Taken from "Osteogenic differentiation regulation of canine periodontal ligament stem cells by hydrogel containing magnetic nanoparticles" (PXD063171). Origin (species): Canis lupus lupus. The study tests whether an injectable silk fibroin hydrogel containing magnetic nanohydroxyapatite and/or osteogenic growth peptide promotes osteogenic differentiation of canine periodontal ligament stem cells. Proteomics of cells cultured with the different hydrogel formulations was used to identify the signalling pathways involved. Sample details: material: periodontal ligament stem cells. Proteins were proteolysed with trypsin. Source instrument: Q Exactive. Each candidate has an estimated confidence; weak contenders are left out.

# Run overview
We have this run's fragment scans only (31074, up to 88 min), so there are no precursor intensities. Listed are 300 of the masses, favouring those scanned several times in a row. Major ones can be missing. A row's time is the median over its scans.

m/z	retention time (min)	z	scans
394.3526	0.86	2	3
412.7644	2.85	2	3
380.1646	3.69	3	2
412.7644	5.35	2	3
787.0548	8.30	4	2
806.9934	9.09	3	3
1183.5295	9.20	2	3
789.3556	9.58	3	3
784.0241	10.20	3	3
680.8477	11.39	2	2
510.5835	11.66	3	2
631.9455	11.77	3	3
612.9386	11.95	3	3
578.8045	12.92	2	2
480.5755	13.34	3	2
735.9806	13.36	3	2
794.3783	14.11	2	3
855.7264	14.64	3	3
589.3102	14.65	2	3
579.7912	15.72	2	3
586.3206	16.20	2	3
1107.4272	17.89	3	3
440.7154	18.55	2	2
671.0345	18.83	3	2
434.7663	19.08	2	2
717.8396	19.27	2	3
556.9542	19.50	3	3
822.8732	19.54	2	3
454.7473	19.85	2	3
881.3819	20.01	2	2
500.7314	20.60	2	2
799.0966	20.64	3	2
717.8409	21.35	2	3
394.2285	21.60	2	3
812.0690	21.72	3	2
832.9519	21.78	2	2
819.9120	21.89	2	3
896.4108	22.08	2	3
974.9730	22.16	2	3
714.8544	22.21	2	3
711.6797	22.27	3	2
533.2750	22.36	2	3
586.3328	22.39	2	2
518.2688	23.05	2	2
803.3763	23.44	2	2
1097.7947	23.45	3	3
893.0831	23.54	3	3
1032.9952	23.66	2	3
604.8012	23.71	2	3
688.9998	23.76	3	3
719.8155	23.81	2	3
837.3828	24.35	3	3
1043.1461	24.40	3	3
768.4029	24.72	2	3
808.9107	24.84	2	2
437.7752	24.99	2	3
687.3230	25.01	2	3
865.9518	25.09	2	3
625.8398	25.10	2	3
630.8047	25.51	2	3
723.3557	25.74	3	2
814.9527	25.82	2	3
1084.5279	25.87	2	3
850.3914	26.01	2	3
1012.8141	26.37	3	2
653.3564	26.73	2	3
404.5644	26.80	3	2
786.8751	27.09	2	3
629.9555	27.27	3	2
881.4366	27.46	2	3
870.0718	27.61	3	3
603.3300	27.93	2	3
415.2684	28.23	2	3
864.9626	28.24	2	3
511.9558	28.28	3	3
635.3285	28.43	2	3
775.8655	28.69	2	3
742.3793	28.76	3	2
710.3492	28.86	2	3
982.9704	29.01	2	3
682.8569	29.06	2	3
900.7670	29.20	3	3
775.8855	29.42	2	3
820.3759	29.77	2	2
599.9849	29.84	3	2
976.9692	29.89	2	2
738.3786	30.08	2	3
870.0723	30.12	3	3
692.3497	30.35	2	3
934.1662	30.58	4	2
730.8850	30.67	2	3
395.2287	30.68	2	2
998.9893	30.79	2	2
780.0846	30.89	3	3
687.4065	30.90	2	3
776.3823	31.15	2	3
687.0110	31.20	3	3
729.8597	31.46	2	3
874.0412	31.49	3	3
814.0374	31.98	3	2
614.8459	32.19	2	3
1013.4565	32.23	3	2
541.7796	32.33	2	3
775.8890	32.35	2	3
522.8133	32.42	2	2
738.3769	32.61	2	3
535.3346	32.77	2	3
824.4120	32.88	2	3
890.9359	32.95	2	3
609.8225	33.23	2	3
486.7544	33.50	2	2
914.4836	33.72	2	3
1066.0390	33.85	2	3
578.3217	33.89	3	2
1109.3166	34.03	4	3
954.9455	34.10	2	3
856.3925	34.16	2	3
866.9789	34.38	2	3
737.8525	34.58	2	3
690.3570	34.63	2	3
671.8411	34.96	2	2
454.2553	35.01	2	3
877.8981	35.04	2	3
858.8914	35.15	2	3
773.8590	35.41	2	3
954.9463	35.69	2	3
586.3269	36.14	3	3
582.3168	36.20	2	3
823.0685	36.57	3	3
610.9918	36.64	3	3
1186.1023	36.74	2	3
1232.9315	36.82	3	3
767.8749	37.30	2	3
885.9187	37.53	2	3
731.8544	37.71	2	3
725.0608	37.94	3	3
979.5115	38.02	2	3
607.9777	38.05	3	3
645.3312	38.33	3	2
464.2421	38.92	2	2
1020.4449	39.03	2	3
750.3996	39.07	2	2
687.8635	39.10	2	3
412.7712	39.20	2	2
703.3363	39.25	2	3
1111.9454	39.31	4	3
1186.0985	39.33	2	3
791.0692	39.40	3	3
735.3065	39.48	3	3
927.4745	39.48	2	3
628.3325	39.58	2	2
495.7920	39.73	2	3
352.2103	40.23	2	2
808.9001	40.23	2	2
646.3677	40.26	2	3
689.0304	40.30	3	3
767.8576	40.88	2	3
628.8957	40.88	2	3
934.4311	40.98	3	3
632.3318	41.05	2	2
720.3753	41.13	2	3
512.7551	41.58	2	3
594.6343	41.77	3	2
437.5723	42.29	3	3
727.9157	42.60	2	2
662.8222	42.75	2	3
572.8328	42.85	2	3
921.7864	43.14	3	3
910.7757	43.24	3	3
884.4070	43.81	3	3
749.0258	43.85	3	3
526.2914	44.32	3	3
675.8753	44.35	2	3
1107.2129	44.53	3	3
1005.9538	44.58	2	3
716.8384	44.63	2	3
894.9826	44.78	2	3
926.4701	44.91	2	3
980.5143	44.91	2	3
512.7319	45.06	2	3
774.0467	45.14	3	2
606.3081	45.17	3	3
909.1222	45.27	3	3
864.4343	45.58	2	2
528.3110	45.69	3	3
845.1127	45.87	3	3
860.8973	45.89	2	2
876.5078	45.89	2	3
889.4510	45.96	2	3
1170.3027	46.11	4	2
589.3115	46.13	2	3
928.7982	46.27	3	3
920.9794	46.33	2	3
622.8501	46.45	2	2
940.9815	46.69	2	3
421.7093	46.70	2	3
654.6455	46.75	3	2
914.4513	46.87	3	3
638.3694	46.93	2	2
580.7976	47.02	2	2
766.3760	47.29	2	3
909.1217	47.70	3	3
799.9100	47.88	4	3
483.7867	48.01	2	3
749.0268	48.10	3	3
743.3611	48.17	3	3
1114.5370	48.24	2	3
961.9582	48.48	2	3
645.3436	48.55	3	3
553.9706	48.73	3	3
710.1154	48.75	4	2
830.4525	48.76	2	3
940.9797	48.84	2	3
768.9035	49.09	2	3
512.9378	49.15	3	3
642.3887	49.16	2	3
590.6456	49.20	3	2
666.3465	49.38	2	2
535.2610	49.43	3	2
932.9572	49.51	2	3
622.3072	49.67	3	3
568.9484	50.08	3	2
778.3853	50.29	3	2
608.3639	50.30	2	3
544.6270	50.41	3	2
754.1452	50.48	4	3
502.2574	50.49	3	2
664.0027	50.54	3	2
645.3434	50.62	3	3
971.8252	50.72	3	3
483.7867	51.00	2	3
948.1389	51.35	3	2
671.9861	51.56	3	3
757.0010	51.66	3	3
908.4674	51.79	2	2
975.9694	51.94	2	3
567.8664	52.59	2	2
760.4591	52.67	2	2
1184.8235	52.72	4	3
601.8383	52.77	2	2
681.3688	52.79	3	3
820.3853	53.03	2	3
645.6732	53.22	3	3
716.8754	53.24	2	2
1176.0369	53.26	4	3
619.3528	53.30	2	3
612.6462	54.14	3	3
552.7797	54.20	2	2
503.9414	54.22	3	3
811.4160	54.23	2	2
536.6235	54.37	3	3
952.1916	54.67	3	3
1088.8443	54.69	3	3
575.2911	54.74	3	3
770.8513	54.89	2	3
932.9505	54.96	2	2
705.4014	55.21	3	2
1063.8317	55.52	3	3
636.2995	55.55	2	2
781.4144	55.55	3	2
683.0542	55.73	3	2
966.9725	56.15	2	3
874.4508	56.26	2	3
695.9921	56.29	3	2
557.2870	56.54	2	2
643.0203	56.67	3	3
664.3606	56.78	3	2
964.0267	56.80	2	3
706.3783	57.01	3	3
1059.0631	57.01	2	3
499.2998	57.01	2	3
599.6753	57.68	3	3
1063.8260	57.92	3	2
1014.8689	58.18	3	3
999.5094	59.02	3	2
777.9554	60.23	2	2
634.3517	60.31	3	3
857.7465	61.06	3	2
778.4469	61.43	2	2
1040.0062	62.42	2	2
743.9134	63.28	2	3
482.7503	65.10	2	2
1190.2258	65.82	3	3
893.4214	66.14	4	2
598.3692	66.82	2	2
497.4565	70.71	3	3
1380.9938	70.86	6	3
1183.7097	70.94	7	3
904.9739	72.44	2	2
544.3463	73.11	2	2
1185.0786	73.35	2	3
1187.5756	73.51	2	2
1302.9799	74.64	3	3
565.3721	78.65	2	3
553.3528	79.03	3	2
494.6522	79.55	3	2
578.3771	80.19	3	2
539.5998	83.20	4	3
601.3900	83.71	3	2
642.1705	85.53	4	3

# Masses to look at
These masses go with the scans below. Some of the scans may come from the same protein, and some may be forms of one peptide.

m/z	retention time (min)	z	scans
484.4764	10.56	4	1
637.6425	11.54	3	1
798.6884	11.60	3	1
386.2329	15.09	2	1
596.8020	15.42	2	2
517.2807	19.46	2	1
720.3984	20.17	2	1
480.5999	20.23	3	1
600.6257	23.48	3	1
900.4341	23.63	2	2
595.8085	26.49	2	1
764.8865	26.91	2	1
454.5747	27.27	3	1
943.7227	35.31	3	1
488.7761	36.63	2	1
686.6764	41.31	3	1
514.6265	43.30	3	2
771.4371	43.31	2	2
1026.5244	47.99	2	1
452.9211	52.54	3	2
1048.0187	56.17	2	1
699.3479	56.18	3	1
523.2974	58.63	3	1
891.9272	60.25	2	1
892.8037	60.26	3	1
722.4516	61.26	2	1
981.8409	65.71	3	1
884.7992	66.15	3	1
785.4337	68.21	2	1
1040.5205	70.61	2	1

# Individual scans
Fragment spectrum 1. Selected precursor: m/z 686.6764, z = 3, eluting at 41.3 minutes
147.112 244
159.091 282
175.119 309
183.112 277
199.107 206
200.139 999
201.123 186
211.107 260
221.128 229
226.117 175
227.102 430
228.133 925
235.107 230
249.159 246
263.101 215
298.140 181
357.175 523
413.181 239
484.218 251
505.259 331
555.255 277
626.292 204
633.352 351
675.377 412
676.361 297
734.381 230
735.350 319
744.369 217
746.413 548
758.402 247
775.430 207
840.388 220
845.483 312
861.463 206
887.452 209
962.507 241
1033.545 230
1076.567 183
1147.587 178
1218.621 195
First choice: NLEPEWAAAATEVK[+43.0058]EQTK, 0.65
Protein: Protein disulfide-isomerase A6 (PDIA6, A0A8C0ME67), if the peptide is right
Matched peaks: y1 at 147.112; y4 at 505.259; y5 at 676.361; y6 at 775.430; y9 at 1076.567; y10 at 1147.587; y11 at 1218.621; b2 at 228.133; b3 at 357.175; b7 at 840.388; y6-NH3 at 758.402; y7-NH3 at 887.452; b2-NH3 at 211.107; a2 at 200.139; int. EP-CO at 199.107; int. EP at 227.102; int. PEW at 413.181; int. PEWA at 484.218; int. PEWAA at 555.255; int. PEWAAA at 626.292; immonium W at 159.091

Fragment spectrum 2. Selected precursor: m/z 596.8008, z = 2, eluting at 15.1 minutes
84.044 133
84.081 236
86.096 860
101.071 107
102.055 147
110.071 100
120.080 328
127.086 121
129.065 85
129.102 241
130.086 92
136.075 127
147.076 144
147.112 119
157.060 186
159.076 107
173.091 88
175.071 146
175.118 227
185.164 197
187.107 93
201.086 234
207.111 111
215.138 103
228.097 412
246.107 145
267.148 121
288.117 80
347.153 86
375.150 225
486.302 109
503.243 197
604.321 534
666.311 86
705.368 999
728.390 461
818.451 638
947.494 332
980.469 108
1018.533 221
First choice: SSAELTGC[+57.0215]LVR, 0.99
Protein: Osteoclastosis associated transmembrane protein 1 (OSTM1, A0A8I3NAC3)
Matched peaks: y1 at 175.118; y5 at 604.321; y6 at 705.368; y7 at 818.451; y8 at 947.494; y9 at 1018.533; b2 at 175.071; b3 at 246.107; b4 at 375.150; b2-H2O at 157.060; b3-H2O at 228.097; a2 at 147.076; a4 at 347.153; int. SA at 159.076; int. AE-CO at 173.091; int. AE at 201.086; int. LT at 215.138; int. SAE at 288.117; immonium E-H2O at 84.044; immonium L/I at 86.096; immonium E at 102.055

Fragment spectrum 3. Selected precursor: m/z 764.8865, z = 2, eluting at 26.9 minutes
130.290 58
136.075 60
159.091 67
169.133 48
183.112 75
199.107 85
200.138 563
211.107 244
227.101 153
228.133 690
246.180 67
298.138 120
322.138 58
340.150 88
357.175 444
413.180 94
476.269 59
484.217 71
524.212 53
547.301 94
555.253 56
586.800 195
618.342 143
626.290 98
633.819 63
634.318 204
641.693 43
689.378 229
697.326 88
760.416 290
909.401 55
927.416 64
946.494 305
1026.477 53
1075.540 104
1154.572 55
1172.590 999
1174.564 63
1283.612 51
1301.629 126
First choice: NLEPEWAAAATEVK, 0.99
Protein: Protein disulfide-isomerase A6 (PDIA6, A0A8C0ME67)
Matched peaks: y2 at 246.180; y4 at 476.269; y5 at 547.301; y6 at 618.342; y7 at 689.378; y8 at 760.416; y9 at 946.494; y10 at 1075.540; y11 at 1172.590; y11²⁺ at 586.800; y12 at 1301.629; b2 at 228.133; b3 at 357.175; y11-H2O at 1154.572; y12-H2O at 1283.612; b2-NH3 at 211.107; b3-NH3 at 340.150; a2 at 200.138; int. EP-CO at 199.107; int. EP at 227.101; int. PEW at 413.180; int. PEWA at 484.217; int. PEWAA at 555.253; int. PEWAAA at 626.290; immonium W at 159.091

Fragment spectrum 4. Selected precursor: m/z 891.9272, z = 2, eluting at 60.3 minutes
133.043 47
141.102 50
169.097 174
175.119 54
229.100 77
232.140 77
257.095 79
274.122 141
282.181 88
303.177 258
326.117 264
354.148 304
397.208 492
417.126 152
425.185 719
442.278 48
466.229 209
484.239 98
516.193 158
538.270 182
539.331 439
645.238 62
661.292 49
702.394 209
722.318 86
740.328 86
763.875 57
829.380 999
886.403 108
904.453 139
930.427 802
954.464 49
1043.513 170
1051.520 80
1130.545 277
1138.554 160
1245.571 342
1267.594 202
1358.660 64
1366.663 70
First choice: C[+39.9949]IPALDSITPANEDQR, 0.40
Protein: 60 kDa heat shock protein, mitochondrial (HSPD1, A0A8C0TC09), if the peptide is right
Matched peaks: y1 at 175.119; y2 at 303.177; y5 at 661.292; y7 at 829.380; y8 at 930.427; y9 at 1043.513; y10 at 1130.545; y11 at 1245.571; y12 at 1358.660; y14²⁺ at 763.875; b2 at 257.095; b3 at 354.148; b4 at 425.185; b5 at 538.270; b7 at 740.328; b9 at 954.464; b10 at 1051.520; b7-H2O at 722.318; a2 at 229.100; int. PA-CO at 141.102; int. PA at 169.097; int. IPA at 282.181; int. PALD at 397.208; int. PALDS at 484.239

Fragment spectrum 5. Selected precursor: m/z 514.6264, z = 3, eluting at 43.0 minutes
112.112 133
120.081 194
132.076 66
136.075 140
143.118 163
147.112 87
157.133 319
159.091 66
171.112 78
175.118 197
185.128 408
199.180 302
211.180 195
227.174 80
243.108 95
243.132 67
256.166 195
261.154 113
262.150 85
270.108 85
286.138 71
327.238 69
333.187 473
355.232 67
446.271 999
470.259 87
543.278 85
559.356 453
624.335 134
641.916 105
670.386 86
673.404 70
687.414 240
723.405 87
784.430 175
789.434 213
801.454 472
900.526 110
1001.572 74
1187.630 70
First choice: LAAVDATVNQLLASR, 0.99
Protein: Protein disulfide-isomerase A6 (PDIA6, A0A8C0ME67)
Matched peaks: y1 at 175.118; y2 at 262.150; y3 at 333.187; y4 at 446.271; y5 at 559.356; y6 at 687.414; y7 at 801.454; y8 at 900.526; y9 at 1001.572; y11 at 1187.630; b2 at 185.128; b3 at 256.166; b4 at 355.232; b5 at 470.259; y6-NH3 at 670.386; y7-NH3 at 784.430; b7-H2O at 624.335; b8-H2O at 723.405; a2 at 157.133; a4 at 327.238; int. AV-CO at 143.118; int. AV at 171.112; int. LL-CO at 199.180; int. LL at 227.174; int. NQ at 243.108; int. AVD at 286.138

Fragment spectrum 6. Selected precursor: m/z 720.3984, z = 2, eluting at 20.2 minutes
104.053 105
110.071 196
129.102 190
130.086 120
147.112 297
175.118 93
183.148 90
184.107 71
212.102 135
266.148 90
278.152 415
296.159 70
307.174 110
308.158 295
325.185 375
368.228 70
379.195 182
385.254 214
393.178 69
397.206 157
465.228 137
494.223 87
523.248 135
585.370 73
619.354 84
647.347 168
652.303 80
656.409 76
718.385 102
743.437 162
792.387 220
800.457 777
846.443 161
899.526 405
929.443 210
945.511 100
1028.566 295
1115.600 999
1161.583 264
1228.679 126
First choice: NPISEVGSATVPLR, 0.99
Protein: Phosphate transporter (SLC20A1, A0A8C0SEM7)
Matched peaks: y1 at 175.118; y3 at 385.254; y5 at 585.370; y6 at 656.409; y7 at 743.437; y8 at 800.457; y9 at 899.526; y10 at 1028.566; y11 at 1115.600; y12 at 1228.679; b2 at 212.102; b3 at 325.185; y3-NH3 at 368.228; b3-H2O at 307.174; b3-NH3 at 308.158; b5-H2O at 523.248; a2 at 184.107

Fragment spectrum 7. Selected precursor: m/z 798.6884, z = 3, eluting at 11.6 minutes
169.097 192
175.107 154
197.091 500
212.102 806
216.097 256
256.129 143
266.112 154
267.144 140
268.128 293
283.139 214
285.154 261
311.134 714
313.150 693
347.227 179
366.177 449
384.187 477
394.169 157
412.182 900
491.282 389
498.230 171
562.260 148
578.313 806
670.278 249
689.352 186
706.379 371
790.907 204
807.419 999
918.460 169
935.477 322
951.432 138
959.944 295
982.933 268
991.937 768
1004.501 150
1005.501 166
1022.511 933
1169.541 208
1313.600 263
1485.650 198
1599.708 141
First choice: [+27.9949]-APNTPASGANGDGSM[+15.9949]SQTQSGSTVK, 0.70; else APNT[+27.9949]PASGANGDGSM[+15.9949]SQTQSGSTVK, 0.10
Protein: Protease 1 (P15636, Achromobacter lyticus), a common contaminant, if the peptide is right
Matched peaks (first sequence): y3 at 347.227; y5 at 491.282; y6 at 578.313; y7 at 706.379; y8 at 807.419; y9 at 935.477; y10 at 1022.511; y11 at 1169.541; y13 at 1313.600; y15 at 1485.650; y21²⁺ at 991.937; b2 at 197.091; b3 at 311.134; b4 at 412.182; y7-NH3 at 689.352; y9-NH3 at 918.460; y10-H2O at 1004.501; y21-CH4SO²⁺ at 959.944; y21-H2O²⁺ at 982.933; b4-H2O at 394.169; b6-H2O at 562.260; a2 at 169.097; a3 at 283.139; a4 at 384.187; int. PN at 212.102; int. NT at 216.097; int. PAS at 256.129; int. PNT at 313.150; int. PASGAN at 498.230; y10-H2O isotope at 1005.501

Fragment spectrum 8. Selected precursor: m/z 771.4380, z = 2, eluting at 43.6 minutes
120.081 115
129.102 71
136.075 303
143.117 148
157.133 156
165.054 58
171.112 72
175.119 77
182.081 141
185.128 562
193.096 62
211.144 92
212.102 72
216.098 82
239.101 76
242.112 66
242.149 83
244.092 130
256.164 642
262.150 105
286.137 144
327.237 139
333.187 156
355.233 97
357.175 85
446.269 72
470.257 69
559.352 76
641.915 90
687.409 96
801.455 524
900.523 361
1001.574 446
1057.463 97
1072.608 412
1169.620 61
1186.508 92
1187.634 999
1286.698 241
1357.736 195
Same neutral mass as scan 5, at another charge. Recurring here: that scan's y3, y4, y5, y6, y7, y8, y9 and y11.
First choice: LAAVDATVNQLLASR, 0.99
Protein: Protein disulfide-isomerase A6 (PDIA6, A0A8C0ME67)
Matched peaks: y1 at 175.119; y2 at 262.150; y3 at 333.187; y4 at 446.269; y5 at 559.352; y6 at 687.409; y7 at 801.455; y8 at 900.523; y9 at 1001.574; y10 at 1072.608; y11 at 1187.634; y12 at 1286.698; y13 at 1357.736; b2 at 185.128; b3 at 256.164; b4 at 355.233; b5 at 470.257; y11-H2O at 1169.620; a2 at 157.133; a4 at 327.237; int. AV-CO at 143.117; int. AV at 171.112; int. QL at 242.149; int. AVD at 286.137; int. AAVD at 357.175

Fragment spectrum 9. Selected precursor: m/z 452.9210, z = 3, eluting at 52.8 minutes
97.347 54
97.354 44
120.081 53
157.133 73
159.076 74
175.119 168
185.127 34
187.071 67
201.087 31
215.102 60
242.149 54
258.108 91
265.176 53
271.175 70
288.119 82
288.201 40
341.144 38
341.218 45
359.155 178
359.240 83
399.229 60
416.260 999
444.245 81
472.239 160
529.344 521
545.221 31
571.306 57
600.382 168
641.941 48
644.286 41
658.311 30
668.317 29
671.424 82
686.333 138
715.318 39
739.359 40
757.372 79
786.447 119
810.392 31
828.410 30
First choice: TGEAIVDAALGALR, 0.99
Protein: Protein disulfide-isomerase A6 (PDIA6, A0A8C0ME67)
Matched peaks: y1 at 175.119; y2 at 288.201; y3 at 359.240; y4 at 416.260; y5 at 529.344; y5²⁺ at 265.176; y6 at 600.382; y7 at 671.424; y8 at 786.447; b2 at 159.076; b3 at 288.119; b4 at 359.155; b5 at 472.239; b6 at 571.306; b7 at 686.333; b8 at 757.372; b9 at 828.410; y2-NH3 at 271.175; y4-NH3 at 399.229; b4-H2O at 341.144; b7-H2O at 668.317; b8-H2O at 739.359; b9-H2O at 810.392; a5 at 444.245; int. AI-CO at 157.133; int. AI at 185.127; int. GE at 187.071; int. EA at 201.087; int. VD at 215.102; int. ALG at 242.149; int. GEA at 258.108

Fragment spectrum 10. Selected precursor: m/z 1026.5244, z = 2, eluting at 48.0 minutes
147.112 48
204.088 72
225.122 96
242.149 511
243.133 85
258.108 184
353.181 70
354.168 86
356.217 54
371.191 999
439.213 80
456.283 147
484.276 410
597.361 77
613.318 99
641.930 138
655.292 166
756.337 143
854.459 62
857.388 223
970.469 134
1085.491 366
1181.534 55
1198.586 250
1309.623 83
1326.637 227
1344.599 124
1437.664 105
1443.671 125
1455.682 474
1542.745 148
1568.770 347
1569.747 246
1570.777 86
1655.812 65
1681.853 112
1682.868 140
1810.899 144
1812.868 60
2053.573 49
First choice: IQEIIEQLDITTSEYEK, 0.99
Protein: 60 kDa heat shock protein, mitochondrial (HSPD1, A0A8C0TC09)
Matched peaks: y1 at 147.112; y3 at 439.213; y5 at 655.292; y6 at 756.337; y7 at 857.388; y8 at 970.469; y9 at 1085.491; y10 at 1198.586; y11 at 1326.637; y12 at 1455.682; y13 at 1568.770; y14 at 1681.853; y15 at 1810.899; b2 at 242.149; b3 at 371.191; b4 at 484.276; b5 at 597.361; b7 at 854.459; y11-NH3 at 1309.623; y12-H2O at 1437.664; b2-NH3 at 225.122; b3-H2O at 353.181; b3-NH3 at 354.168; a4 at 456.283; int. EI at 243.133; int. QE at 258.108; int. EII at 356.217; y14 isotope at 1682.868
Probable co-eluting peptide: GAQAAIVVYDITNEESFAR [z=2] - y10 at 1181.534; y11 at 1344.599; y12 at 1443.671; y13 at 1542.745; y14 at 1655.812

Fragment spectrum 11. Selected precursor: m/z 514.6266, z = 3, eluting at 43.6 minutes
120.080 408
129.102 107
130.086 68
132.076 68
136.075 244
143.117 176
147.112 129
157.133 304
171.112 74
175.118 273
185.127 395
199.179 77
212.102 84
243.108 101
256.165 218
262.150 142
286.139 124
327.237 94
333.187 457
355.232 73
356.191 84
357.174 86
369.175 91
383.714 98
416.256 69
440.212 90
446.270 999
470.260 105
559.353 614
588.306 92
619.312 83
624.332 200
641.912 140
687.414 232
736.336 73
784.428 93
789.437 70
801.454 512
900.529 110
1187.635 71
The same precursor as scan 5. Shared peaks include that scan's y2, y3, y4, y5, y6, y7, y8 and y11.
First choice: LAAVDATVNQLLASR, 0.99
Protein: Protein disulfide-isomerase A6 (PDIA6, A0A8C0ME67)
Matched peaks: y1 at 175.118; y2 at 262.150; y3 at 333.187; y4 at 446.270; y5 at 559.353; y6 at 687.414; y7 at 801.454; y8 at 900.529; y11 at 1187.635; b2 at 185.127; b3 at 256.165; b4 at 355.232; b5 at 470.260; y7-NH3 at 784.428; b7-H2O at 624.332; a2 at 157.133; a4 at 327.237; int. AV-CO at 143.117; int. AV at 171.112; int. NQ at 243.108; int. AVD at 286.139; int. NQL at 356.191; int. AAVD at 357.174

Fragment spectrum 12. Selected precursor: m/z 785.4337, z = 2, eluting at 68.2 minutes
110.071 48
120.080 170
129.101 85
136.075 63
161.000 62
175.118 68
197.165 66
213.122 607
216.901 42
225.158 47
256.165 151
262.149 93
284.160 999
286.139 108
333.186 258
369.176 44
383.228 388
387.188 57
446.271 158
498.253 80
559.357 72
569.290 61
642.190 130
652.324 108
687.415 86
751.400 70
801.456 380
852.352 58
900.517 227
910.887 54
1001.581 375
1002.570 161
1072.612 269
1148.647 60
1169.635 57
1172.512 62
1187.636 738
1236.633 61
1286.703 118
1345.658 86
Compared with scan 8, the neutral mass is about 27.99 Da heavier. Shared peaks include that scan's y5, y6, y7, y8, y9, y10, y11 and y12. Shifted by that mass: scan 8's b2 to 213.122, b3 to 284.160, b4 to 383.228, b5 to 498.253.
First choice: [+27.9949]-LAAVDATVNQLLASR, 0.90
Protein: Protein disulfide-isomerase A6 (PDIA6, A0A8C0ME67)
Matched peaks: y1 at 175.118; y2 at 262.149; y3 at 333.186; y4 at 446.271; y5 at 559.357; y6 at 687.415; y7 at 801.456; y8 at 900.517; y9 at 1001.581; y10 at 1072.612; y11 at 1187.636; y12 at 1286.703; b2 at 213.122; b3 at 284.160; b4 at 383.228; b5 at 498.253; b6 at 569.290; y11-H2O at 1169.635; b7-H2O at 652.324; b8-H2O at 751.400; a3 at 256.165; int. AVD at 286.139; int. VDAT at 387.188

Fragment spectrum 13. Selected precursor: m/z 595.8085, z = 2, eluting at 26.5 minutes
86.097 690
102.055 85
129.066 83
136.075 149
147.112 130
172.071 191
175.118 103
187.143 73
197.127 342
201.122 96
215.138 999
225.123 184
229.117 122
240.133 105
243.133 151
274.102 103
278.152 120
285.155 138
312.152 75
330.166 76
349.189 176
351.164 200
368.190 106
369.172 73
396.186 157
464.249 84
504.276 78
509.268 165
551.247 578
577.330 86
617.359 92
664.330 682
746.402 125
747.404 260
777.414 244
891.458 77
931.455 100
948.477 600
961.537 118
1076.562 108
First choice: EIGNIISDAMK, 0.99
Protein: 60 kDa heat shock protein, mitochondrial (HSPD1, A0A8C0TC09)
Matched peaks: y1 at 147.112; y2 at 278.152; y3 at 349.189; y5 at 551.247; y6 at 664.330; y7 at 777.414; y8 at 891.458; y9 at 948.477; b2 at 243.133; y9-NH3 at 931.455; b2-H2O at 225.123; b4-H2O at 396.186; b5-H2O at 509.268; a1 at 102.055; a2 at 215.138; int. GN at 172.071; int. IS at 201.122; int. SDA at 274.102; int. IGN at 285.155; immonium L/I at 86.097
Probable co-eluting peptide: IDTIEIITDR [z=2] - y1 at 175.118; b2 at 229.117; b3 at 330.166; y4 at 504.276; y5 at 617.359; y6 at 746.402

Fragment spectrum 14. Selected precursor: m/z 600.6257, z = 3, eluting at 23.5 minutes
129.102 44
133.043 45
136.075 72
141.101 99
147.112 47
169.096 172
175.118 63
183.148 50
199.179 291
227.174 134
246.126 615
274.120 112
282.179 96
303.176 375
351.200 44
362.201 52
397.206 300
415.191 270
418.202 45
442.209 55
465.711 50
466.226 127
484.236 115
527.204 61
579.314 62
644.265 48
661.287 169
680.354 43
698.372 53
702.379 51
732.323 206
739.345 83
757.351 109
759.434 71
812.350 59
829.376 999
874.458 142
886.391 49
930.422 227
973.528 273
First choice: C[+57.0215]IPALDSITPANEDQR, 0.99
Protein: 60 kDa heat shock protein, mitochondrial (HSPD1, A0A8C0TC09)
Matched peaks: y1 at 175.118; y2 at 303.176; y3 at 418.202; y5 at 661.287; y6 at 732.323; y7 at 829.376; y7²⁺ at 415.191; y8 at 930.422; y8²⁺ at 465.711; b2 at 274.120; b4 at 442.209; b7 at 757.351; y5-NH3 at 644.265; y7-NH3 at 812.350; b7-H2O at 739.345; a1 at 133.043; a2 at 246.126; int. PA-CO at 141.101; int. PA at 169.096; int. IPA at 282.179; int. PALD at 397.206; int. PALDS at 484.236; int. PANED at 527.204

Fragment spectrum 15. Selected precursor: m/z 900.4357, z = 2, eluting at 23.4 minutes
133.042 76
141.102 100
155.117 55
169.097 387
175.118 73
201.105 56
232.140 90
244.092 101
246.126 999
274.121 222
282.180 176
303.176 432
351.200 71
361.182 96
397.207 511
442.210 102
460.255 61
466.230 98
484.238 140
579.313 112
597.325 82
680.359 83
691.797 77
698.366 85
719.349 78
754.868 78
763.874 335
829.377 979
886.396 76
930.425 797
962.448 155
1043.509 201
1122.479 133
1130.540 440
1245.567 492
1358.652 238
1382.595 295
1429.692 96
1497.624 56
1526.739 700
Same neutral mass as scan 14, in a different charge state and at about the same time. The peaks in common include that scan's b2, b4, y1, y2, y7 and y8.
First choice: C[+57.0215]IPALDSITPANEDQR, 0.99
Protein: 60 kDa heat shock protein, mitochondrial (HSPD1, A0A8C0TC09)
Matched peaks: y1 at 175.118; y2 at 303.176; y7 at 829.377; y8 at 930.425; y9 at 1043.509; y10 at 1130.540; y11 at 1245.567; y12 at 1358.652; y13 at 1429.692; y14 at 1526.739; y14²⁺ at 763.874; b2 at 274.121; b4 at 442.210; y14-H2O²⁺ at 754.868; a1 at 133.042; a2 at 246.126; int. PA-CO at 141.102; int. PA at 169.097; int. NE at 244.092; int. IPA at 282.180; int. PALD at 397.207; int. PALDS at 484.238; int. PALDSI at 597.325

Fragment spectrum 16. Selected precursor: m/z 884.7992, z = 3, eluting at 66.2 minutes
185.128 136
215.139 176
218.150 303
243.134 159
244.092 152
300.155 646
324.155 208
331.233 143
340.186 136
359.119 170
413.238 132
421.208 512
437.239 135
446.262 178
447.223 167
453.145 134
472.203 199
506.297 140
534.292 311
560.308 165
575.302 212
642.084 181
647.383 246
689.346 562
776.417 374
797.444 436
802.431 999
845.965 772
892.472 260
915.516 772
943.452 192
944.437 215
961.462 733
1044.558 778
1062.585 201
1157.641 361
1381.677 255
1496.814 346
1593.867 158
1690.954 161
First choice: ALDLFSENAPPPELLEIINEDIAK as its M+1 isotope, 0.99
Protein: Protein disulfide-isomerase A6 (PDIA6, A0A8C0ME67)
Matched peaks: y2 at 218.150; y3 at 331.233; y4 at 446.262; y5 at 575.302; y6 at 689.346; y7 at 802.431; y8 at 915.516; y9 at 1044.558; y10 at 1157.641; y13 at 1496.814; y14 at 1593.867; y14²⁺ at 797.444; y15²⁺ at 845.965; b2 at 185.128; b3 at 300.155; b4 at 413.238; b5 at 560.308; b9 at 961.462; b13 at 1381.677; b9-H2O at 943.452; b9-NH3 at 944.437; int. EL-CO at 215.139; int. EL at 243.134; int. EN at 244.092; int. PPE at 324.155; int. PEL at 340.186; int. NED at 359.119; int. PPPE at 421.208; int. PPEL at 437.239; int. INED at 472.203; int. PPPEL at 534.292

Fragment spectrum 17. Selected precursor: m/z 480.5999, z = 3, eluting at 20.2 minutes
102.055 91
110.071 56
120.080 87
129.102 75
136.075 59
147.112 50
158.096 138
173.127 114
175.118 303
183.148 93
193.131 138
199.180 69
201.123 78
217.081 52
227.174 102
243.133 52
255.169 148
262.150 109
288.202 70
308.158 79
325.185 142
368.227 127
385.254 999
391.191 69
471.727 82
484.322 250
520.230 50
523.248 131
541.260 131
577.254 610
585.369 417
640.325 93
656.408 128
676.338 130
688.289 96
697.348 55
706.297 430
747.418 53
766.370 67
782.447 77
The same neutral mass as scan 6, at another charge and at about the same time. The peaks in common include that scan's b3, y1, y3, y5 and y6.
First choice: NPISEVGSATVPLR, 0.99
Protein: Phosphate transporter (SLC20A1, A0A8C0SEM7)
Matched peaks: y1 at 175.118; y2 at 288.202; y3 at 385.254; y3²⁺ at 193.131; y4 at 484.322; y5 at 585.369; y6 at 656.408; b3 at 325.185; b5 at 541.260; b6 at 640.325; b7 at 697.348; y3-NH3 at 368.227; y8-H2O at 782.447; b3-NH3 at 308.158; b5-H2O at 523.248; b8-H2O at 766.370; int. IS-CO at 173.127; int. IS at 201.123; int. SE at 217.081; immonium E at 102.055

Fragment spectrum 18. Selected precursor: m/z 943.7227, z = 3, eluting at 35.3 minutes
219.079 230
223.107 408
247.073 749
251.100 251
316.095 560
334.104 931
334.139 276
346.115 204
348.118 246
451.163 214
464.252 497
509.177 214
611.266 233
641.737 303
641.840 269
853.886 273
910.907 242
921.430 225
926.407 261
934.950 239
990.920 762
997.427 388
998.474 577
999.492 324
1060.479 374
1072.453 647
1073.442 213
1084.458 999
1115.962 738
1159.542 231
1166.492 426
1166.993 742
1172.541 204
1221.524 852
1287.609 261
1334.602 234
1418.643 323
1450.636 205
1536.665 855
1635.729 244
First choice: MDSYTSYC[+57.0215]NAVSDIHSASEMDMSVK as its M+1 isotope, 0.99
Protein: Phosphate transporter (SLC20A1, A0A8C0SEM7)
Matched peaks: y4 at 464.252; y9 at 997.427; y10 at 1084.458; y11 at 1221.524; y11²⁺ at 611.266; y12 at 1334.602; y14 at 1536.665; y15 at 1635.729; y16²⁺ at 853.886; y17²⁺ at 910.907; y18²⁺ at 990.920; y19²⁺ at 1072.453; y20²⁺ at 1115.962; y21²⁺ at 1166.492; b2 at 247.073; b3 at 334.104; b3-H2O at 316.095; a2 at 219.079; int. SY-CO at 223.107; int. SY at 251.100; int. C[+57.0215]NA at 346.115; int. SEM at 348.118; int. YC[+57.0215]NA at 509.177; y21²⁺ isotope at 1166.993

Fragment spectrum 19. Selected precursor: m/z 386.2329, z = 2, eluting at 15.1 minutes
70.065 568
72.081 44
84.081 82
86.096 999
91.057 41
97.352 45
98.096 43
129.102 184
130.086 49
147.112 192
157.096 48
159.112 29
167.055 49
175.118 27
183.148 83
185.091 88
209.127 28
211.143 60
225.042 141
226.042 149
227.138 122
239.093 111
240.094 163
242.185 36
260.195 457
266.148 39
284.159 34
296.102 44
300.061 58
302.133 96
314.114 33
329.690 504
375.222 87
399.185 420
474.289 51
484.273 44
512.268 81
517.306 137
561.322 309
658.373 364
First choice: LPSVDLK, 0.99
Protein: Phosphate transporter (SLC20A1, A0A8C0SEM7)
Matched peaks: y1 at 147.112; y2 at 260.195; y3 at 375.222; y4 at 474.289; y5 at 561.322; y6 at 658.373; y6²⁺ at 329.690; b2 at 211.143; b5 at 512.268; y1-H2O at 129.102; y1-NH3 at 130.086; y2-H2O at 242.185; a2 at 183.148; a5 at 484.273; int. PS-CO at 157.096; int. PS at 185.091; int. PSV-H2O at 266.148; int. PSV at 284.159; int. SVD at 302.133; int. PSVD at 399.185; immonium P at 70.065; immonium V at 72.081; immonium K-NH3 at 84.081; immonium L/I at 86.096

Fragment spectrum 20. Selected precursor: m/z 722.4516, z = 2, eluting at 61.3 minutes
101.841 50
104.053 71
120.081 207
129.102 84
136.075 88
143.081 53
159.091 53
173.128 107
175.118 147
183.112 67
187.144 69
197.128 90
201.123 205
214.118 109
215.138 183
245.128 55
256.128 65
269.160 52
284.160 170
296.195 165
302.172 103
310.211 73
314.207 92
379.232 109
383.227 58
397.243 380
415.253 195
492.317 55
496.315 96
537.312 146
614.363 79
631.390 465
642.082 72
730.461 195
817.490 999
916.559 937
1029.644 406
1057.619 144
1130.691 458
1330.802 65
First choice: ISITLVSVPFIVR, 0.99
Protein: Family with sequence similarity 210 member B (FAM210B, A0A8C0SLQ0)
Matched peaks: y1 at 175.118; y5 at 631.390; y6 at 730.461; y7 at 817.490; y8 at 916.559; y9 at 1029.644; y10 at 1130.691; y12 at 1330.802; b2 at 201.123; b3 at 314.207; b4 at 415.253; b10 at 1057.619; y5-NH3 at 614.363; b2-H2O at 183.112; b3-H2O at 296.195; b4-H2O at 397.243; a2 at 173.128; int. IT-CO at 187.144; int. VP at 197.128; int. IT at 215.138; int. PF at 245.128; int. SVP at 284.160; int. SIT at 302.172; int. VSVP at 383.227; immonium F at 120.081

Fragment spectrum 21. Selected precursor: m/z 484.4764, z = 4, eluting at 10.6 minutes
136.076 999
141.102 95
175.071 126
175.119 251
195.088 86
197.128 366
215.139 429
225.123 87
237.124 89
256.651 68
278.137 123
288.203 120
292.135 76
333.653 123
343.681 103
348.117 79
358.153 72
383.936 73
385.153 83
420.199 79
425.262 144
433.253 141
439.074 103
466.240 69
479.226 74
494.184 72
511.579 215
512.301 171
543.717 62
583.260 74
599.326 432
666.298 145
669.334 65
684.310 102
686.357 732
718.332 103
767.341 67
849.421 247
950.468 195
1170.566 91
First choice: EIC[+57.0215]PAGHGYTYSSSHIR, 0.99
Protein: Latent-transforming growth factor beta-binding protein 2 (A0A8C0P704)
Matched peaks: y1 at 175.119; y2 at 288.203; y3 at 425.262; y4²⁺ at 256.651; y5 at 599.326; y6 at 686.357; y6²⁺ at 343.681; y7 at 849.421; y8 at 950.468; y13²⁺ at 718.332; y13³⁺ at 479.226; y14³⁺ at 511.579; y14⁴⁺ at 383.936; y6-NH3 at 669.334; b2-H2O at 225.123; b3-H2O at 385.153; a2 at 215.139; int. SS at 175.071; int. GH at 195.088; int. HGY at 358.153; int. PAGHG at 420.199; int. PAGHGY at 583.260; immonium Y at 136.076

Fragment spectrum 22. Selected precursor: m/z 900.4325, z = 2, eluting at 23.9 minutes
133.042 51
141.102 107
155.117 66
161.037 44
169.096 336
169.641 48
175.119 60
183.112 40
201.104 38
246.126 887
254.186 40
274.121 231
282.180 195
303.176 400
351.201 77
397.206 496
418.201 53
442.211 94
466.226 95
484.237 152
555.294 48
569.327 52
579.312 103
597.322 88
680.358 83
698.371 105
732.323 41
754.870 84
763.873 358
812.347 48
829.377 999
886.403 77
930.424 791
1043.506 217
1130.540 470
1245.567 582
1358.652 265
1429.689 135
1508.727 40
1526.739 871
Same neutral mass as scan 14, at another charge and at about the same time. Shared peaks include that scan's b2, b4, y1, y2, y3, y6, y7 and y8.
First choice: C[+57.0215]IPALDSITPANEDQR, 0.99
Protein: 60 kDa heat shock protein, mitochondrial (HSPD1, A0A8C0TC09)
Matched peaks: y1 at 175.119; y2 at 303.176; y3 at 418.201; y6 at 732.323; y7 at 829.377; y8 at 930.424; y9 at 1043.506; y10 at 1130.540; y11 at 1245.567; y12 at 1358.652; y13 at 1429.689; y14 at 1526.739; y14²⁺ at 763.873; b2 at 274.121; b4 at 442.211; b5 at 555.294; y7-NH3 at 812.347; y14-H2O at 1508.727; y14-H2O²⁺ at 754.870; a1 at 133.042; a2 at 246.126; int. PA-CO at 141.102; int. PA at 169.096; int. IPA at 282.180; int. PALD at 397.206; int. PALDS at 484.237; int. PALDSI at 597.322

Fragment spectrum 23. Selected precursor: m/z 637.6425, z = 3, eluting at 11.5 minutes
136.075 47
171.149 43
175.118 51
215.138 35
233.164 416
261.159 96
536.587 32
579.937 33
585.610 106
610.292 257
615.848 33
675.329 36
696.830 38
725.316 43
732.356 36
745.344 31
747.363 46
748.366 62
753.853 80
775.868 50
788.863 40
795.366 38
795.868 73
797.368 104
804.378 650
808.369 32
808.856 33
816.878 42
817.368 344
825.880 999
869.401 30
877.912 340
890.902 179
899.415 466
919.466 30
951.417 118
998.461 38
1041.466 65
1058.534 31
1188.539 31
First choice: IFGSNK[+43.0058]NRPEDYQGSR, 0.85
Protein: Protein disulfide-isomerase A6 (PDIA6, A0A8C0ME67)
Matched peaks: y1 at 175.118; y5 at 610.292; y6 at 725.316; y8 at 951.417; y11²⁺ at 696.830; y12²⁺ at 753.853; y13²⁺ at 797.368; y14²⁺ at 825.880; y15²⁺ at 899.415; b2 at 261.159; y12-NH3²⁺ at 745.344; y13-NH3²⁺ at 788.863; y14-NH3²⁺ at 817.368; y15-NH3²⁺ at 890.902; b14-NH3²⁺ at 816.878; a2 at 233.164; immonium Y at 136.075

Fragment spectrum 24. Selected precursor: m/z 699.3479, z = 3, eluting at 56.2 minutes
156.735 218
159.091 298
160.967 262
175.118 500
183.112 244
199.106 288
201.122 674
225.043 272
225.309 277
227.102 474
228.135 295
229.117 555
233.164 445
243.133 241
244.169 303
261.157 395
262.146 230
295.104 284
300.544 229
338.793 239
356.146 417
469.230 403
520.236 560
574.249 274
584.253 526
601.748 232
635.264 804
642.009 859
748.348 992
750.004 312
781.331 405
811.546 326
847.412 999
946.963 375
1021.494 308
First choice: IFYPEIEEVQVLDDTER as its M+1 isotope, 0.90
Protein: Deoxyuridine 5'-triphosphate nucleotidohydrolase (DUT, A0A8C0MTI1)
Matched peaks: y1 at 175.118; y4 at 520.236; y5 at 635.264; y6 at 748.348; y7 at 847.412; b2 at 261.157; b8 at 1021.494; a2 at 233.164; int. PEIE at 469.230

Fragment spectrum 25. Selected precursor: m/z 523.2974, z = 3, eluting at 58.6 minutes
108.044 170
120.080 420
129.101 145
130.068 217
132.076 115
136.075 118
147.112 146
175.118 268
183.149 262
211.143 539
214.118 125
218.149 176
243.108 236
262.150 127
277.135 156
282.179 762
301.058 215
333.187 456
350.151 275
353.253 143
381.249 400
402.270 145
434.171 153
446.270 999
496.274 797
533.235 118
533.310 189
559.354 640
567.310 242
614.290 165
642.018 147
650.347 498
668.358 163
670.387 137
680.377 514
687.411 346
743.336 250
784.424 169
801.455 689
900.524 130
Against scan 8, this peptide measures about 26.01 Da heavier. The peaks in common include that scan's y1, y2, y3, y4, y5, y6, y7 and y8. Moved by the same mass: that scan's b2 to 211.143, b3 to 282.179, b4 to 381.249, b5 to 496.274.
First choice: [+26.0157]-LAAVDATVNQLLASR, 0.90
Protein: Protein disulfide-isomerase A6 (PDIA6, A0A8C0ME67)
Matched peaks: y1 at 175.118; y2 at 262.150; y3 at 333.187; y4 at 446.270; y5 at 559.354; y6 at 687.411; y7 at 801.455; y8 at 900.524; b2 at 211.143; b3 at 282.179; b4 at 381.249; b5 at 496.274; b6 at 567.310; b7 at 668.358; y6-NH3 at 670.387; y7-NH3 at 784.424; b7-H2O at 650.347; a2 at 183.149; a4 at 353.253; int. VN at 214.118; int. NQ at 243.108

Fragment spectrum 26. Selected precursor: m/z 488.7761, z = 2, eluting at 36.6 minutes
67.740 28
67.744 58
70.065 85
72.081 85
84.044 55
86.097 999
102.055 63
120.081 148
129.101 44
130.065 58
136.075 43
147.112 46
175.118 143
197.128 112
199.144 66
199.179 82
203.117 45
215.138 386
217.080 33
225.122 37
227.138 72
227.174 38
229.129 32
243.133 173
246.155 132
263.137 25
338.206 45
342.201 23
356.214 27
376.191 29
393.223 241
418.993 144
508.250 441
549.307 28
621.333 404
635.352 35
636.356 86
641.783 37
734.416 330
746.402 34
First choice: ELLLDFAR, 0.99
Protein: Osteoclastosis associated transmembrane protein 1 (OSTM1, A0A8I3NAC3)
Matched peaks: y1 at 175.118; y2 at 246.155; y3 at 393.223; y4 at 508.250; y5 at 621.333; y6 at 734.416; b2 at 243.133; b3 at 356.214; y2-NH3 at 229.129; b2-H2O at 225.122; b3-H2O at 338.206; a1 at 102.055; a2 at 215.138; int. LL-CO at 199.179; int. LL at 227.174; int. LLD at 342.201; immonium E-H2O at 84.044; immonium L/I at 86.097; immonium F at 120.081

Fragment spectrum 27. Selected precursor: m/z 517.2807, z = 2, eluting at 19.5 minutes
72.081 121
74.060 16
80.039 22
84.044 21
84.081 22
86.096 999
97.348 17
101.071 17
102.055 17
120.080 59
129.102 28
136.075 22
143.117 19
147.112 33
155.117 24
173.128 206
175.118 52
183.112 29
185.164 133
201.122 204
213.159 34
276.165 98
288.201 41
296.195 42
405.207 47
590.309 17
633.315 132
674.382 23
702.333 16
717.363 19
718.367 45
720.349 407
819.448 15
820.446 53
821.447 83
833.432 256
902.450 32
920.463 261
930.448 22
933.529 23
First choice: LSLSDIETR, 0.99
Protein: Phosphate transporter (SLC20A1, A0A8C0SEM7)
Matched peaks: y1 at 175.118; y2 at 276.165; y3 at 405.207; y5 at 633.315; y6 at 720.349; y7 at 833.432; y8 at 920.463; b2 at 201.122; y6-H2O at 702.333; y8-H2O at 902.450; b2-H2O at 183.112; b3-H2O at 296.195; a2 at 173.128; immonium T at 74.060; immonium E-H2O at 84.044; immonium L/I at 86.096; immonium E at 102.055

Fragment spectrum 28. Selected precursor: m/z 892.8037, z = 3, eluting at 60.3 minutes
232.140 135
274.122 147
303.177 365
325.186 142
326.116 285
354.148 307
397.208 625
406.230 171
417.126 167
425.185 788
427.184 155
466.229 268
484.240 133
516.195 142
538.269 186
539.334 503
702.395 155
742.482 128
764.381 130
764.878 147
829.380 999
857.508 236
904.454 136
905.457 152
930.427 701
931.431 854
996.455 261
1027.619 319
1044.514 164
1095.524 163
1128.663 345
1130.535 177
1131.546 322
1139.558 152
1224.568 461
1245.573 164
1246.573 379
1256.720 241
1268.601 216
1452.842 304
First choice: AHITLGC[+57.0215]AGDVEPVQTGIDLLEIVR, 0.90
Protein: 2',3'-cyclic-nucleotide 3'-phosphodiesterase (CNP, A0A8I3NGU6)
Matched peaks: y6 at 742.482; y7 at 857.508; y9 at 1027.619; y10 at 1128.663; y11 at 1256.720; y13 at 1452.842; b10 at 996.455; b11 at 1095.524; b12 at 1224.568; int. PVQ at 325.186

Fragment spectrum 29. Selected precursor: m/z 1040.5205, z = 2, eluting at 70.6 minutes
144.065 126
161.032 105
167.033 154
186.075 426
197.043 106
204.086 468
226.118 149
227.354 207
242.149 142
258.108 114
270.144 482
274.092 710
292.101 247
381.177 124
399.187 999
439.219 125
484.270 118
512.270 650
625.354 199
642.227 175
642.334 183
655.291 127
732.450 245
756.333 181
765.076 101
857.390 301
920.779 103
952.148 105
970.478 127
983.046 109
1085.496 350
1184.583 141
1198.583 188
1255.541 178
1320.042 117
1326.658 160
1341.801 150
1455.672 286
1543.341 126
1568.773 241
Compared with scan 10, the neutral mass is about 27.99 Da heavier. Shared peaks include that scan's y6, y7, y8, y9, y10, y11, y12 and y13. Moved by the same mass: scan 10's b2 to 270.144, b3 to 399.187, b4 to 512.270, b5 to 625.354.
First choice: [+27.9949]-IQEIIEQLDITTSEYEK, 0.85
Protein: 60 kDa heat shock protein, mitochondrial (HSPD1, A0A8C0TC09)
Matched peaks: y3 at 439.219; y5 at 655.291; y6 at 756.333; y7 at 857.390; y8 at 970.478; y9 at 1085.496; y10 at 1198.583; y11 at 1326.658; y12 at 1455.672; y13 at 1568.773; b2 at 270.144; b3 at 399.187; b4 at 512.270; b5 at 625.354; b3-H2O at 381.177; a2 at 242.149; int. QE at 258.108

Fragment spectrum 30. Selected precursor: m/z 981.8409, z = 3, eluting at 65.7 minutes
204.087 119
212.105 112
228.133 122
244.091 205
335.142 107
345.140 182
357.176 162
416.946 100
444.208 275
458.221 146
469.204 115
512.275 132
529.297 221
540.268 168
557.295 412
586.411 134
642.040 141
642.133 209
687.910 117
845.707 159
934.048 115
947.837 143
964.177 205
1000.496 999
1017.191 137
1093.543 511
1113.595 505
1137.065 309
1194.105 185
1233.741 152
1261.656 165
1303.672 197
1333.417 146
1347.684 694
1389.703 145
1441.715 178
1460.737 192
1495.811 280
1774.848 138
First choice: VTENIISPSPDDTLISFLPLAHMFER as its M+1 isotope, 0.90
Protein: Long-chain-fatty-acid--CoA ligase (ACSL1, A0A8C0SGN3)
Matched peaks: y8 at 1000.496; y9 at 1113.595; y11 at 1347.684; y19²⁺ at 1093.543; y20²⁺ at 1137.065; b4 at 444.208; b5 at 557.295; b5-NH3 at 540.268; a5 at 529.297; int. NI at 228.133; int. EN at 244.091; int. TEN at 345.140; int. ENI at 357.176; int. TENI at 458.221

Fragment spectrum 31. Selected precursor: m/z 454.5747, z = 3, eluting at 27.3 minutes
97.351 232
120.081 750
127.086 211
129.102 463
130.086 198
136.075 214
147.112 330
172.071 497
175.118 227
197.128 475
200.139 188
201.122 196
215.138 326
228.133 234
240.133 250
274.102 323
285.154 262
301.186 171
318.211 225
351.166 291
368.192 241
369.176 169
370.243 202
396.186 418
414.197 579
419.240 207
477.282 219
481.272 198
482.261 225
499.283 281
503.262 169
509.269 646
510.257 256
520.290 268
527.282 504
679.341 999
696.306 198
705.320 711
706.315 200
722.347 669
Against scan 13, the neutral mass is about 171.10 Da heavier. The peaks in common include that scan's y1. Moved by the same mass: that scan's y3 to 520.290 (y4 here), y5 to 722.347 (y6 here).
First choice: EIGNIISDAMK[+43.0058]K, 0.90
Protein: 60 kDa heat shock protein, mitochondrial (HSPD1, A0A8C0TC09)
Matched peaks: y1 at 147.112; y2 at 318.211; y4 at 520.290; y6 at 722.347; b4 at 414.197; b5 at 527.282; y1-H2O at 129.102; y1-NH3 at 130.086; y2-NH3 at 301.186; y4-NH3 at 503.262; y6-NH3 at 705.320; b4-H2O at 396.186; b5-H2O at 509.269; b5-NH3 at 510.257; a2 at 215.138; a5 at 499.283; int. GN at 172.071; int. NI-CO at 200.139; int. IS at 201.122; int. NI at 228.133; int. SDA at 274.102; int. IGN at 285.154

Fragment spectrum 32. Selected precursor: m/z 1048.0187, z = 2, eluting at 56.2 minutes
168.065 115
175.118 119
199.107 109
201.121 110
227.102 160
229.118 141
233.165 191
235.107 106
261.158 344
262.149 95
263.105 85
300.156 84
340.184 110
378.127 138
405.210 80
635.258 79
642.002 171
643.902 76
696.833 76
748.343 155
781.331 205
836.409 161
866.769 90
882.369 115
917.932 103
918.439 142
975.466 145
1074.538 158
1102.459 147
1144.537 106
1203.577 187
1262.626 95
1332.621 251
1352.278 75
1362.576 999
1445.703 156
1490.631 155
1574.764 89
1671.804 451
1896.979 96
First choice: IFYPEIEEVQVLDDTER, 0.99
Protein: Deoxyuridine 5'-triphosphate nucleotidohydrolase (DUT, A0A8C0MTI1)
Matched peaks: y1 at 175.118; y3 at 405.210; y5 at 635.258; y6 at 748.343; y8 at 975.466; y9 at 1074.538; y10 at 1203.577; y11 at 1332.621; y12 at 1445.703; y13 at 1574.764; y14 at 1671.804; y14²⁺ at 836.409; y15²⁺ at 917.932; b2 at 261.158; a2 at 233.165; int. PE-CO at 199.107; int. EV-CO at 201.121; int. PE at 227.102; int. EV at 229.118; int. PEI at 340.184; y15²⁺ isotope at 918.439

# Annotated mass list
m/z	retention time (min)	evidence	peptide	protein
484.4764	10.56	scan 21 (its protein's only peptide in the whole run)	EIC[+57.0215]PAGHGYTYSSSHIR	Latent-transforming growth factor beta-binding protein 2 (A0A8C0P704) (rests on one peptide)
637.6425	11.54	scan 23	IFGSNK[+43.0058]NRPEDYQGSR	PDIA6
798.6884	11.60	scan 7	[+27.9949]-APNTPASGANGDGSM[+15.9949]SQTQSGSTVK (uncertain)	Protease 1 (P15636) of Achromobacter lyticus, a contaminant, if the peptide is right
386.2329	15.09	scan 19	LPSVDLK	SLC20A1
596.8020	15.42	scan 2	SSAELTGC[+57.0215]LVR	OSTM1
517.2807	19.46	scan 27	LSLSDIETR	SLC20A1
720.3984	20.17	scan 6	NPISEVGSATVPLR	SLC20A1
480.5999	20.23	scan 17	NPISEVGSATVPLR	SLC20A1
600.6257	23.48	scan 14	C[+57.0215]IPALDSITPANEDQR	HSPD1
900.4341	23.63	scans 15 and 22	C[+57.0215]IPALDSITPANEDQR	HSPD1
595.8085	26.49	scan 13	EIGNIISDAMK	HSPD1
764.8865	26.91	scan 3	NLEPEWAAAATEVK	PDIA6
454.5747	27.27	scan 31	EIGNIISDAMK[+43.0058]K	HSPD1
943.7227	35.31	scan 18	MDSYTSYC[+57.0215]NAVSDIHSASEMDMSVK as its M+1 isotope	SLC20A1
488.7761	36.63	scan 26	ELLLDFAR	OSTM1
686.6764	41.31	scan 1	NLEPEWAAAATEVK[+43.0058]EQTK (uncertain)	PDIA6, if the peptide is right
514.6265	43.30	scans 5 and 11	LAAVDATVNQLLASR	PDIA6
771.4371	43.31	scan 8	LAAVDATVNQLLASR	PDIA6
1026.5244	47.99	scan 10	IQEIIEQLDITTSEYEK	HSPD1
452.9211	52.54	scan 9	TGEAIVDAALGALR	PDIA6
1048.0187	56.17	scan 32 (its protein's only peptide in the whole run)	IFYPEIEEVQVLDDTER	DUT (rests on one peptide)
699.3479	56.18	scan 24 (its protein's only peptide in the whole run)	IFYPEIEEVQVLDDTER as its M+1 isotope	DUT (rests on one peptide)
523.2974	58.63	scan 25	[+26.0157]-LAAVDATVNQLLASR	PDIA6
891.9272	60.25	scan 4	C[+39.9949]IPALDSITPANEDQR (only a guess)	HSPD1, if the peptide is right
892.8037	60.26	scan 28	AHITLGC[+57.0215]AGDVEPVQTGIDLLEIVR	CNP
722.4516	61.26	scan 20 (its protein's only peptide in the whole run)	ISITLVSVPFIVR	FAM210B (rests on one peptide)
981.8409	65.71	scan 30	VTENIISPSPDDTLISFLPLAHMFER as its M+1 isotope	ACSL1
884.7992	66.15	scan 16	ALDLFSENAPPPELLEIINEDIAK as its M+1 isotope	PDIA6
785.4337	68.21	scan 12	[+27.9949]-LAAVDATVNQLLASR	PDIA6
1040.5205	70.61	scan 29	[+27.9949]-IQEIIEQLDITTSEYEK	HSPD1

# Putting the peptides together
- Scans 2 and 26: 2 peptides of Osteoclastosis associated transmembrane protein 1 (OSTM1, A0A8I3NAC3). These scans cover residues 80-98 of its 328 residues.
- Scans 3, 5, 8, 9, 11, 12, 16, 23 and 25: 5 peptides of Protein disulfide-isomerase A6 (PDIA6, A0A8C0ME67). These scans cover residues 103-132, 195-208, 217-231 and 265-288 of its 479 residues. Scan 1 may belong here too.
- Scans 6, 17, 18, 19 and 27: 4 peptides of Phosphate transporter (SLC20A1, A0A8C0SEM7). These scans cover residues 292-314, 338-344 and 466-490 of its 687 residues.
- Scans 10, 13, 14, 15, 22, 29 and 31: 4 peptides of 60 kDa heat shock protein, mitochondrial (HSPD1, A0A8C0TC09). These scans cover residues 181-192, 371-387 and 447-462 of its 573 residues. Scan 4 may belong here too.